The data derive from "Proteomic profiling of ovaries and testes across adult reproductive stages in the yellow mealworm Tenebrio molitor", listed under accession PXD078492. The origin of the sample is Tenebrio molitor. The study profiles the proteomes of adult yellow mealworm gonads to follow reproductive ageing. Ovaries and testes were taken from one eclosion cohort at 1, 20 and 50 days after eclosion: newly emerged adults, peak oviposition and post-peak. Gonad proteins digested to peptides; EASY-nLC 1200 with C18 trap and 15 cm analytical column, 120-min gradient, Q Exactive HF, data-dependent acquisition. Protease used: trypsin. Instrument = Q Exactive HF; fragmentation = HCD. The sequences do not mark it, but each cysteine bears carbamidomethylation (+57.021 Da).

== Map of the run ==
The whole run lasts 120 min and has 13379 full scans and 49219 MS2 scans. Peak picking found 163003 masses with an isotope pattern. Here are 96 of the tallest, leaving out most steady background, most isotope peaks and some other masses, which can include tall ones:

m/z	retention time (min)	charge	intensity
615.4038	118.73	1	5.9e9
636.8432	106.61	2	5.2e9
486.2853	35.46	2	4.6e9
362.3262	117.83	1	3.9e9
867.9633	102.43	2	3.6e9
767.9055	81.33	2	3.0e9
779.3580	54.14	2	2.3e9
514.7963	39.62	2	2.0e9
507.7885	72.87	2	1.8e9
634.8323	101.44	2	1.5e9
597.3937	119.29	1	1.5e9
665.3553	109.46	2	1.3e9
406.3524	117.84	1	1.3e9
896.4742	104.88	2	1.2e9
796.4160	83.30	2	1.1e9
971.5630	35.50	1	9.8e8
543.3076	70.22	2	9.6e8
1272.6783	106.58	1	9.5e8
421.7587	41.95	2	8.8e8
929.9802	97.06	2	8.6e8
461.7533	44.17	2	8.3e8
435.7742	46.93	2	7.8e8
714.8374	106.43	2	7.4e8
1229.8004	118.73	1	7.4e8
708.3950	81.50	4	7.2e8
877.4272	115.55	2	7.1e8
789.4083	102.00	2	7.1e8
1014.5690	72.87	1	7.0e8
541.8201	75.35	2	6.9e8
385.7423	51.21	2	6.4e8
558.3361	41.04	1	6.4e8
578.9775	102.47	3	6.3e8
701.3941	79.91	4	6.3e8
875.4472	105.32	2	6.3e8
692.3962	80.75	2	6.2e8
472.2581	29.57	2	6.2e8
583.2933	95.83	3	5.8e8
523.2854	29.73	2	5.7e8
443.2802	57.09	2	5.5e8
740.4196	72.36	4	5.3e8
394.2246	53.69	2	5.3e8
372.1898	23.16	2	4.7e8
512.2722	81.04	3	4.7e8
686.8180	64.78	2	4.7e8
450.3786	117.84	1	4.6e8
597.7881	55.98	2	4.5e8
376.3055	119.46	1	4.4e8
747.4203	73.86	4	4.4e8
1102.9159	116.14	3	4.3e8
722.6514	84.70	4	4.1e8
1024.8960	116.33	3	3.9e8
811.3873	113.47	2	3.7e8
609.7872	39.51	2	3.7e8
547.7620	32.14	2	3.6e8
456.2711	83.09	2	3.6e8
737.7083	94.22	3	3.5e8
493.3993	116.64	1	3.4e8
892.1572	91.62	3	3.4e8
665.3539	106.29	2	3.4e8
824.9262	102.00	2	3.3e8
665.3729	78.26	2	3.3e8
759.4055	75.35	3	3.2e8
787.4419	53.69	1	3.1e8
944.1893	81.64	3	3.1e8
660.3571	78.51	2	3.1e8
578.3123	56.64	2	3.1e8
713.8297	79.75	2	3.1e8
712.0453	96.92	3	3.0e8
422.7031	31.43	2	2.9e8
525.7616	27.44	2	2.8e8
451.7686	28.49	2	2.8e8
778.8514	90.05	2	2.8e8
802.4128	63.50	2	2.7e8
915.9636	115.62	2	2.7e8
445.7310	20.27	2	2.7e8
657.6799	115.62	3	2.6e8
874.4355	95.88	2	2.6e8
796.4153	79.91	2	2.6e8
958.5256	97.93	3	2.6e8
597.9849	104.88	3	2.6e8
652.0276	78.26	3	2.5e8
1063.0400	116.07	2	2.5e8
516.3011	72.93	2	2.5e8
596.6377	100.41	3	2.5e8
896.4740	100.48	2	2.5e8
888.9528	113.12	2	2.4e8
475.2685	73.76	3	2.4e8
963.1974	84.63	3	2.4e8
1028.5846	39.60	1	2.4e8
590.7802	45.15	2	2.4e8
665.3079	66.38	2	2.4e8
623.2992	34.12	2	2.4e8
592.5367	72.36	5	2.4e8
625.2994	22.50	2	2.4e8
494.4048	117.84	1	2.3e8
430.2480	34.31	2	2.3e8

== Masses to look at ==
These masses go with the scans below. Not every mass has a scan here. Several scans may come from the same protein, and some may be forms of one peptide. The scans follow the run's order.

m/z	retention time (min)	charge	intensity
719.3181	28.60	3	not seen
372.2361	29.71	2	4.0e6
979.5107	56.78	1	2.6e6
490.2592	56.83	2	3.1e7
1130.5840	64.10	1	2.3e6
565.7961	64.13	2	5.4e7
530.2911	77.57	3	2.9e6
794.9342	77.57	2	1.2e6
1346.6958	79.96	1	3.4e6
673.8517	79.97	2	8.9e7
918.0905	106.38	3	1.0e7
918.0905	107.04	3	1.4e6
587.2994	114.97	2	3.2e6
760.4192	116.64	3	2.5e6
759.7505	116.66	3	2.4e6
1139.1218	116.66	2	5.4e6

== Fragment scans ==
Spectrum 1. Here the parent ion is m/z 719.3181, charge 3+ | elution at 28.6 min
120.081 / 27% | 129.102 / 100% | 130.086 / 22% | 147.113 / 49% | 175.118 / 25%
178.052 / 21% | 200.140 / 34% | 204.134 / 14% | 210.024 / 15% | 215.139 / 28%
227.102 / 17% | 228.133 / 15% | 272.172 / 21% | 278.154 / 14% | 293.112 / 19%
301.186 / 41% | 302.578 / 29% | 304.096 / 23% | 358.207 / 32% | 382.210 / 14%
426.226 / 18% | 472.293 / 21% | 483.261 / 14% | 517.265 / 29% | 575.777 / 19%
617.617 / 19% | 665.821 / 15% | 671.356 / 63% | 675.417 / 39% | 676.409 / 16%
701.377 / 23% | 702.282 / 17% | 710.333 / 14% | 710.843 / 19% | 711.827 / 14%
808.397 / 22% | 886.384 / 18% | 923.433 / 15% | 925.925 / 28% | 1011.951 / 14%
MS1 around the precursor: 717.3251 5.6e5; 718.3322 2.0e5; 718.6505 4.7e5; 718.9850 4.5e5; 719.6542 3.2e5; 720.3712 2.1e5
Peptide call: MGDPEKEVSEEDTEKSSEK picked at isotope +2 (90%)
Protein: STI1 domain-containing protein (GEV33_003896, A0A8J6HP52)
Marked peaks:
* 129.10 = y1-18
* 147.11 = y1
* 925.93 = y16^2
* 304.10 = b3
* 130.09 = y1-17
* 808.40 = y7
* 617.62 = y16^3
* 886.38 = b8
* 923.43 = y8
* 1011.95 = y18^2

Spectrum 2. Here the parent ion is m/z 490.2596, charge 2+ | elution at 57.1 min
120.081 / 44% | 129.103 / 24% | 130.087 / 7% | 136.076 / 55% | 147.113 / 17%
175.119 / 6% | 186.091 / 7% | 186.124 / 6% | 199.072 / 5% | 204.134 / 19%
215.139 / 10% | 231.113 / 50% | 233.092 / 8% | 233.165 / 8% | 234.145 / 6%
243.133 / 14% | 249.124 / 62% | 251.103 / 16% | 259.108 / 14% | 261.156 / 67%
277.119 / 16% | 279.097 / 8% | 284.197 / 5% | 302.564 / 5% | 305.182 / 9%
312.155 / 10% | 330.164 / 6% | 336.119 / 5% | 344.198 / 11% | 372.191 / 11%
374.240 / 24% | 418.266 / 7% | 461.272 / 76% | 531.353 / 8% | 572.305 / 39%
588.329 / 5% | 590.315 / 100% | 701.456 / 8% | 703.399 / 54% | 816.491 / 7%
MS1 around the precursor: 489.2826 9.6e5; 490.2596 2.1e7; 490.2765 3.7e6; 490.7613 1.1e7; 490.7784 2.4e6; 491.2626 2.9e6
Peptide call: EFIESLGGK (99%)
Protein: STI1 domain-containing protein (GEV33_003896, A0A8J6HP52)
Marked peaks:
* 590.32 = y6
* 461.27 = y5
* 261.16 = y3
* 249.12 = a2
* 703.40 = y7
* 120.08 = immonium F
* 572.31 = y6-18
* 374.24 = y4
* 129.10 = y1-18
* 204.13 = y2
* 147.11 = y1
* 277.12 = b2
* 259.11 = b2-18
* 243.13 = IE internal
* 372.19 = b3-18
* 215.14 = IE-28 internal
* 312.16 = IES-18 internal
* 130.09 = y1-17
* 330.16 = IES internal
* 186.12 = y2-18

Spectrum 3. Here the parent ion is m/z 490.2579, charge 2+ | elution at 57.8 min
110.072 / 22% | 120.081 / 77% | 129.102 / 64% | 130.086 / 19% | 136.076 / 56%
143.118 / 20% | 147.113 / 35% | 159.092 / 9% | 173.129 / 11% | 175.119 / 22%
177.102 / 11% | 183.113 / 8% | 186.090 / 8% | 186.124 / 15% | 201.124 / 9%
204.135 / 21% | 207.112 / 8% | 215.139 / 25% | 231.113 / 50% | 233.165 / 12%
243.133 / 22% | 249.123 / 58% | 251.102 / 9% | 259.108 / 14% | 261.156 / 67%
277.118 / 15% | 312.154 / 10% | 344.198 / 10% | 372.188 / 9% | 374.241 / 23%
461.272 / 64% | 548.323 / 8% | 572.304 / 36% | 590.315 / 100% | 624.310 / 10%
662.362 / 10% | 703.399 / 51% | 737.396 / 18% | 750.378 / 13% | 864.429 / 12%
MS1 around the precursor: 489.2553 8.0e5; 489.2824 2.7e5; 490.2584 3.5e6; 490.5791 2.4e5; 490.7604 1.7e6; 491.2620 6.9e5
The same precursor as scan 2. The peaks in common include scan 2's b2, y1, y2, y3, y4, y5, y6 and y7.
Peptide call: EFIESLGGK (99%)
Protein: STI1 domain-containing protein (GEV33_003896, A0A8J6HP52)
Marked peaks:
* 590.32 = y6
* 120.08 = immonium F
* 261.16 = y3
* 129.10 = y1-18
* 461.27 = y5
* 249.12 = a2
* 703.40 = y7
* 572.30 = y6-18
* 147.11 = y1
* 215.14 = IE-28 internal
* 374.24 = y4
* 243.13 = IE internal
* 204.14 = y2
* 130.09 = y1-17
* 277.12 = b2
* 186.12 = y2-18
* 259.11 = b2-18
* 173.13 = SL-28 internal
* 201.12 = SL internal
* 372.19 = b3-18
* 183.11 = SL-18 internal

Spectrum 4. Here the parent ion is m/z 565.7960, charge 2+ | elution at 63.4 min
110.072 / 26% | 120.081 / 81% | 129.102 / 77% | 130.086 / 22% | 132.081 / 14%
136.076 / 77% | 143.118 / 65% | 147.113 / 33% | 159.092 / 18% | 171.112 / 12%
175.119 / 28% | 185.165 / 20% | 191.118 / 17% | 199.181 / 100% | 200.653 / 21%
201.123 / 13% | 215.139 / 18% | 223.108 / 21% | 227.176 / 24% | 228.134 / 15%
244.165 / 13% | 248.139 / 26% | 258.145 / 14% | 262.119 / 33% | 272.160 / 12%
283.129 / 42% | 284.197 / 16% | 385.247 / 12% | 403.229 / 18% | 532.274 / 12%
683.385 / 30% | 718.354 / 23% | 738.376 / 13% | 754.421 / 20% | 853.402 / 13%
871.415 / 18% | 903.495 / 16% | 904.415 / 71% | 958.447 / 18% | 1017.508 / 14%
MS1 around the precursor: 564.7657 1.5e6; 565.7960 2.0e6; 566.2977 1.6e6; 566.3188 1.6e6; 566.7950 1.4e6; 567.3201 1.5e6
Peptide call: LLGEWENAAK (99%)
Protein: STI1 domain-containing protein (GEV33_003896, A0A8J6HP52)
Marked peaks:
* 199.18 = a2
* 129.10 = y1-18
* 904.42 = y8
* 147.11 = y1
* 227.18 = b2
* 718.35 = y6
* 130.09 = y1-17
* 159.09 = immonium W
* 403.23 = y4
* 284.20 = b3
* 1017.51 = y9
* 201.12 = y2-17
* 272.16 = y3-17
* 532.27 = y5

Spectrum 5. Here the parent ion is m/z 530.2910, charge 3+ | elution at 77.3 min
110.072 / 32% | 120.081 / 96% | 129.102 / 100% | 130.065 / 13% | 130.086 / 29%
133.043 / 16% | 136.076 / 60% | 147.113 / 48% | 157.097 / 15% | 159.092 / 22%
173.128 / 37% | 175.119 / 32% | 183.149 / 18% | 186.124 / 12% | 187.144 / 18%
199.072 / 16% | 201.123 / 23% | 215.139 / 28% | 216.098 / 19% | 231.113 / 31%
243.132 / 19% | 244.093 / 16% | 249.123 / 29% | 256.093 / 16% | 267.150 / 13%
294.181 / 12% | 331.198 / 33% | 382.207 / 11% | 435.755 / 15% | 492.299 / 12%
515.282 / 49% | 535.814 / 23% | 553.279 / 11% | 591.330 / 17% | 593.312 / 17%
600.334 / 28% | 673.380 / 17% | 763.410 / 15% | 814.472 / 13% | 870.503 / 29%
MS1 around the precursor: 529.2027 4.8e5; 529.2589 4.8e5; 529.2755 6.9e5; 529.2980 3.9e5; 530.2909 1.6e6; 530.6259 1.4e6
Peptide call: EFIESLGGKIPSPSK (99%)
Protein: STI1 domain-containing protein (GEV33_003896, A0A8J6HP52)
Marked peaks:
* 129.10 = y1-18
* 120.08 = immonium F
* 515.28 = y5
* 147.11 = y1
* 331.20 = y3
* 870.50 = y9
* 249.12 = a2
* 130.09 = y1-17
* 600.33 = y12^2
* 535.81 = y11^2
* 591.33 = y12-18^2
* 157.10 = y3-18^2
* 435.76 = y9^2
* 492.30 = y10^2

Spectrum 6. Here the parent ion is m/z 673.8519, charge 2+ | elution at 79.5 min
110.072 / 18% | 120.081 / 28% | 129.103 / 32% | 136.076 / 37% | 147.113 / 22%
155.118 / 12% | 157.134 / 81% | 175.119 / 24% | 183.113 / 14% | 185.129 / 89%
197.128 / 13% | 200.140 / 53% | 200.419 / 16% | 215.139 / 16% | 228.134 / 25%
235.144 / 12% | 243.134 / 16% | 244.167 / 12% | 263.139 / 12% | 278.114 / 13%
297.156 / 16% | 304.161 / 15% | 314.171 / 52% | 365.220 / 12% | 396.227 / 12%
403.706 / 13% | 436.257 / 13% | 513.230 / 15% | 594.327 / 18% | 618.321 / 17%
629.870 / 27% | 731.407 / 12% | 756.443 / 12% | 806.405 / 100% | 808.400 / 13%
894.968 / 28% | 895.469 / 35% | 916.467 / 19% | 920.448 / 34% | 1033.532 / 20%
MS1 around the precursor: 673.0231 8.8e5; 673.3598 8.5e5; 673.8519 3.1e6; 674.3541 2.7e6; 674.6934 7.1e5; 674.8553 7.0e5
Peptide call: ALELNPDSAAAFK (99%)
Protein: STI1 domain-containing protein (GEV33_003896, A0A8J6HP52)
Marked peaks:
* 806.41 = y8
* 185.13 = b2
* 157.13 = a2
* 200.14 = LN-28 internal
* 314.17 = b3
* 920.45 = y9
* 129.10 = y1-18
* 120.08 = immonium F
* 228.13 = LN internal
* 147.11 = y1
* 1033.53 = y10
* 594.33 = y6
* 243.13 = LE internal
* 215.14 = LE-28 internal
* 513.23 = PDSAAA internal
* 436.26 = y4
* 403.71 = y8^2
* 365.22 = y3

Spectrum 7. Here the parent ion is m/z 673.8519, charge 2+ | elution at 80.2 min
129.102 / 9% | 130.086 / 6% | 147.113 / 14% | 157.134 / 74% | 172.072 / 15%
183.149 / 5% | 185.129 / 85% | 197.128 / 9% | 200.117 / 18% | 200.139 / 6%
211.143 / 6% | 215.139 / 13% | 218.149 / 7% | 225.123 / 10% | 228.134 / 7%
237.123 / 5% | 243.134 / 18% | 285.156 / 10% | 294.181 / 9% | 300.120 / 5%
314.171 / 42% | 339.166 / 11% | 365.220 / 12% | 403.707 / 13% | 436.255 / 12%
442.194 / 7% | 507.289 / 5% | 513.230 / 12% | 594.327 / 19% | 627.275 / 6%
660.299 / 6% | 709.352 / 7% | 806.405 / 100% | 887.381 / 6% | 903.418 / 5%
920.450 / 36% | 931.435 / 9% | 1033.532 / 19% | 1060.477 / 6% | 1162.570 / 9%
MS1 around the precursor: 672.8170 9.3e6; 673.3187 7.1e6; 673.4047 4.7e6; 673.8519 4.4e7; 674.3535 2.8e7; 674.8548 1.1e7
Same precursor as scan 6. Recurring here: that scan's y1, y3, y4, y6, y8, y8^2, y9 and y10.
Peptide call: ALELNPDSAAAFK (99%)
Protein: STI1 domain-containing protein (GEV33_003896, A0A8J6HP52)
Marked peaks:
* 806.41 = y8
* 185.13 = b2
* 157.13 = a2
* 314.17 = b3
* 920.45 = y9
* 594.33 = y6
* 1033.53 = y10
* 243.13 = LE internal
* 147.11 = y1
* 403.71 = y8^2
* 215.14 = LE-28 internal
* 513.23 = PDSAAA internal
* 365.22 = y3
* 436.26 = y4
* 225.12 = LE-18 internal
* 294.18 = y2
* 129.10 = y1-18
* 1162.57 = y11
* 442.19 = PDSAA internal
* 228.13 = LN internal
* 709.35 = y7
* 130.09 = y1-17
* 200.14 = LN-28 internal
* 507.29 = y5
* 300.12 = PDS internal
* 903.42 = y9-17

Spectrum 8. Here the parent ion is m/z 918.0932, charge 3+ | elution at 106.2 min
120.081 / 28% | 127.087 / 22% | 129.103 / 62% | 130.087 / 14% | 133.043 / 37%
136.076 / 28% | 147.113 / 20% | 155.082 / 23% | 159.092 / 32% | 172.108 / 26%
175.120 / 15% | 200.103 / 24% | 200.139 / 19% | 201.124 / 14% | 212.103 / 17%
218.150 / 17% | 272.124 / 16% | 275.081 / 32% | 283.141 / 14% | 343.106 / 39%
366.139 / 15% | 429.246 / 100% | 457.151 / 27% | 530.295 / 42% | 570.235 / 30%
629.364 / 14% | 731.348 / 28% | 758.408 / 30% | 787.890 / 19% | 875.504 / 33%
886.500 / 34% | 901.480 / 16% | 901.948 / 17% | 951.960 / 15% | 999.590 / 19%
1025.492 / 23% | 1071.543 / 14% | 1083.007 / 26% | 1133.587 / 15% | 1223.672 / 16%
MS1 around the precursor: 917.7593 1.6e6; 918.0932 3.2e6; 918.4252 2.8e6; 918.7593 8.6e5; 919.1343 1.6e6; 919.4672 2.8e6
Peptide call: QACNIDFDEQTDEWLKEVTPNAK picked at isotope +1 (99%)
Protein: STI1 domain-containing protein (GEV33_003896, A0A8J6HP52)
Marked peaks:
* 429.25 = y4
* 129.10 = y1-18
* 530.30 = y5
* 343.11 = b3-17
* 133.04 = immonium C(cam)
* 886.50 = y8
* 275.08 = CN internal
* 159.09 = immonium W
* 758.41 = y7
* 570.24 = b5-17
* 120.08 = immonium F
* 457.15 = b4-17
* 1083.01 = y18^2
* 172.11 = a2
* 200.10 = b2
* 1025.49 = y17^2
* 147.11 = y1
* 200.14 = y2-18
* 999.59 = y9
* 212.10 = PN internal
* 218.15 = y2
* 951.96 = y16^2
* 201.12 = y2-17
* 130.09 = y1-17
* 629.36 = y6
* 283.14 = PNA internal

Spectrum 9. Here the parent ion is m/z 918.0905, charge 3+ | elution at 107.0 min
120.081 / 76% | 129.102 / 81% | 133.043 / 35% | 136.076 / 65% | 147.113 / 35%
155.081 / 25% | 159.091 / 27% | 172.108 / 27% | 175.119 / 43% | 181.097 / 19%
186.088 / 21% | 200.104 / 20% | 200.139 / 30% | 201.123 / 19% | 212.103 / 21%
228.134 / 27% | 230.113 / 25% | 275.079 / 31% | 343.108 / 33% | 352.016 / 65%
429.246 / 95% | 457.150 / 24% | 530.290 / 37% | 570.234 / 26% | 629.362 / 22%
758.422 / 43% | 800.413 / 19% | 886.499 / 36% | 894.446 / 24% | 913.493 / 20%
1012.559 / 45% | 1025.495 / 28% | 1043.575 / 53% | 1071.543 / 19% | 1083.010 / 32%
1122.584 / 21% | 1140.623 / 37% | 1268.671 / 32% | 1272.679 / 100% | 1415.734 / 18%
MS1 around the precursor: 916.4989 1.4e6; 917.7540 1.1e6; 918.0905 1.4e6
Peptide call: QACNIDFDEQTDEWLKEVTPNAK picked at isotope +1 (90%)
Protein: STI1 domain-containing protein (GEV33_003896, A0A8J6HP52)
Marked peaks:
* 429.25 = y4
* 129.10 = y1-18
* 120.08 = immonium F
* 530.29 = y5
* 886.50 = y8
* 133.04 = immonium C(cam)
* 147.11 = y1
* 343.11 = b3-17
* 1083.01 = y18^2
* 200.14 = y2-18
* 1025.50 = y17^2
* 159.09 = immonium W
* 172.11 = a2
* 570.23 = b5-17
* 457.15 = b4-17
* 894.45 = y15^2
* 629.36 = y6
* 200.10 = b2
* 201.12 = y2-17

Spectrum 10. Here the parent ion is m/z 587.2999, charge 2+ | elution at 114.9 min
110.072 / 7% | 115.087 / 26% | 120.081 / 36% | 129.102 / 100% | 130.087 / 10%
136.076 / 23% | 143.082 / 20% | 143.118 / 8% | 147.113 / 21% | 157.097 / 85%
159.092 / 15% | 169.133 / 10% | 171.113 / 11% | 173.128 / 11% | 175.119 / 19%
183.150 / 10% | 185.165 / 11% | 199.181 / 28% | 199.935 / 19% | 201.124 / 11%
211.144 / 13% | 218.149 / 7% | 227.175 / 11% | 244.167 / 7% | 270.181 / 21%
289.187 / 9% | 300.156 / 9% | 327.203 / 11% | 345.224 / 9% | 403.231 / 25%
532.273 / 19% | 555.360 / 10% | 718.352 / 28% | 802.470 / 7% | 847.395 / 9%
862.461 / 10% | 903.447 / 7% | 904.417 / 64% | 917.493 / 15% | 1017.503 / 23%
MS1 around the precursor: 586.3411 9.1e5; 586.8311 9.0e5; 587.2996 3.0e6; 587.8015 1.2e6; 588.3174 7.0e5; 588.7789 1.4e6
Relative to scan 4, this peptide measures about 43.01 Da heavier. Recurring here: that scan's y1, y4, y5, y6, y8 and y9. Moved by the same mass: that scan's b2 to 270.18, b3 to 327.20.
Peptide call: (carb)-LLGEWENAAK (90%)
Protein: STI1 domain-containing protein (GEV33_003896, A0A8J6HP52)
Marked peaks:
* 129.10 = a1
* 157.10 = b1
* 904.42 = y8
* 718.35 = y6
* 115.09 = AA-28 internal
* 403.23 = y4
* 1017.50 = y9
* 147.11 = y1
* 270.18 = b2
* 143.08 = AA internal
* 532.27 = y5
* 159.09 = immonium W
* 201.12 = y2-17
* 327.20 = b3
* 171.11 = LG internal
* 130.09 = y1-17
* 847.40 = y7
* 289.19 = y3
* 300.16 = LGE internal
* 143.12 = LG-28 internal
* 218.15 = y2

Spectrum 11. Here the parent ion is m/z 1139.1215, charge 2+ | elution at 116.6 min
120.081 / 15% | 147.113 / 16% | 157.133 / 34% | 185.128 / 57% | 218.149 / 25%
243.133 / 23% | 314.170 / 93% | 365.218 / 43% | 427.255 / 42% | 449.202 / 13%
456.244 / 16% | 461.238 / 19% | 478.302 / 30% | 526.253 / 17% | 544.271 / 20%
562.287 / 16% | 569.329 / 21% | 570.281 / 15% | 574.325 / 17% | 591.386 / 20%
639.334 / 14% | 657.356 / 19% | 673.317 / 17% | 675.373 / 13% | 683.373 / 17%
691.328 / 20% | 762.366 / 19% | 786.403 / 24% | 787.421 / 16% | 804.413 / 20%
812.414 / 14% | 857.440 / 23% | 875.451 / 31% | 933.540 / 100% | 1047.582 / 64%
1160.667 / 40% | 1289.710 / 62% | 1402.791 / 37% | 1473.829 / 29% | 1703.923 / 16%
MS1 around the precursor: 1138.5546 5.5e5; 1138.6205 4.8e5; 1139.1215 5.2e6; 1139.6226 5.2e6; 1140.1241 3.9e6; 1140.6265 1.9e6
Peptide call: AIELFTEAIELNPSSALLFAK (99%)
Protein: STI1 domain-containing protein (GEV33_003896, A0A8J6HP52)
Marked peaks:
* 933.54 = y9
* 314.17 = b3
* 1047.58 = y10
* 1289.71 = y12
* 185.13 = b2
* 365.22 = y3
* 427.26 = b4
* 1160.67 = y11
* 1402.79 = y13
* 157.13 = a2
* 875.45 = b8
* 478.30 = y4
* 1473.83 = y14
* 218.15 = y2
* 786.40 = b7-18
* 857.44 = b8-18
* 243.13 = IE internal
* 569.33 = PSSALL internal
* 804.41 = b7
* 591.39 = y5
* 657.36 = b6-18
* 574.33 = b5
* 1703.92 = y16
* 456.24 = PSSAL internal
* 147.11 = y1
* 120.08 = immonium F
* 675.37 = b6
* 449.20 = FTEA internal

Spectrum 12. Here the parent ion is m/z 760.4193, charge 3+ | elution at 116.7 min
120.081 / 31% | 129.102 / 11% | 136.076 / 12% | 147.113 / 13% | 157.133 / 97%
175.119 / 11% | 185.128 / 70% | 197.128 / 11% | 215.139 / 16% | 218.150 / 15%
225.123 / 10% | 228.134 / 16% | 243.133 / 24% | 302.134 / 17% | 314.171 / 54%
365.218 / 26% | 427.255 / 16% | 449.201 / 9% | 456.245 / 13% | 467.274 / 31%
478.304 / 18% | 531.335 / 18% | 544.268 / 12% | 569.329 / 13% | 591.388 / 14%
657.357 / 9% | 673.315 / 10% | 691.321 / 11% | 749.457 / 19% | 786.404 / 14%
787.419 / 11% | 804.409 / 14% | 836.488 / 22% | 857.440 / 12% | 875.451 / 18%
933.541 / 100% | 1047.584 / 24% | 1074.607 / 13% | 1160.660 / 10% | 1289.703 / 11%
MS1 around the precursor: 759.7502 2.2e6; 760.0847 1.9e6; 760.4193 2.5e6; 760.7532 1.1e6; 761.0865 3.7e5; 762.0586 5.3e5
Peptide call: AIELFTEAIELNPSSALLFAK picked at isotope +2 (99%)
Protein: STI1 domain-containing protein (GEV33_003896, A0A8J6HP52)
Marked peaks:
* 933.54 = y9
* 157.13 = a2
* 185.13 = b2
* 314.17 = b3
* 120.08 = immonium F
* 467.27 = y9^2
* 365.22 = y3
* 1047.58 = y10
* 243.13 = IE internal
* 836.49 = y8
* 749.46 = y7
* 875.45 = b8
* 478.30 = y4
* 302.13 = TEA internal
* 427.26 = b4
* 228.13 = LN internal
* 215.14 = IE-28 internal
* 218.15 = y2
* 804.41 = b7
* 591.39 = y5
* 786.40 = b7-18
* 456.25 = PSSAL internal
* 147.11 = y1
* 569.33 = PSSALL internal
* 857.44 = b8-18
* 129.10 = y1-18
* 1289.70 = y12
* 225.12 = IE-18 internal
* 1160.66 = y11
* 657.36 = b6-18
* 449.20 = FTEA internal

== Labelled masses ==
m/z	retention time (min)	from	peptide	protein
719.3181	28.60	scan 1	MGDPEKEVSEEDTEKSSEK picked at isotope +2	STI1 domain-containing protein (A0A8J6HP52)
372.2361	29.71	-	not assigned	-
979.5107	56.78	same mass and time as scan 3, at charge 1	EFIESLGGK	STI1 domain-containing protein (A0A8J6HP52)
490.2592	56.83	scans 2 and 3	EFIESLGGK	STI1 domain-containing protein (A0A8J6HP52)
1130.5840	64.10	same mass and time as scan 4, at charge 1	LLGEWENAAK	STI1 domain-containing protein (A0A8J6HP52)
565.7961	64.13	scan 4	LLGEWENAAK	STI1 domain-containing protein (A0A8J6HP52)
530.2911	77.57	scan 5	EFIESLGGKIPSPSK	STI1 domain-containing protein (A0A8J6HP52)
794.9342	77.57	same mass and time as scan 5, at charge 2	EFIESLGGKIPSPSK	STI1 domain-containing protein (A0A8J6HP52)
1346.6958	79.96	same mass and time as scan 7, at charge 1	ALELNPDSAAAFK	STI1 domain-containing protein (A0A8J6HP52)
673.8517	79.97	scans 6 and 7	ALELNPDSAAAFK	STI1 domain-containing protein (A0A8J6HP52)
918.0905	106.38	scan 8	QACNIDFDEQTDEWLKEVTPNAK picked at isotope +1	STI1 domain-containing protein (A0A8J6HP52)
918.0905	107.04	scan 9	QACNIDFDEQTDEWLKEVTPNAK picked at isotope +1	STI1 domain-containing protein (A0A8J6HP52)
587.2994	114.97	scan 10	(carb)-LLGEWENAAK	STI1 domain-containing protein (A0A8J6HP52)
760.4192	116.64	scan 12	AIELFTEAIELNPSSALLFAK picked at isotope +2	STI1 domain-containing protein (A0A8J6HP52)
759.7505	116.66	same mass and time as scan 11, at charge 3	AIELFTEAIELNPSSALLFAK	STI1 domain-containing protein (A0A8J6HP52)
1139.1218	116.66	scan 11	AIELFTEAIELNPSSALLFAK	STI1 domain-containing protein (A0A8J6HP52)

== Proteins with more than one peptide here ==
- Scans 1, 2, 3, 4, 5, 6, 7, 8, 9, 10, 11 and 12: 7 peptides of STI1 domain-containing protein (GEV33_003896, A0A8J6HP52). These scans cover residues 37-51, 95-113, 129-149, 170-182, 190-199 and 203-225 of its 375 residues.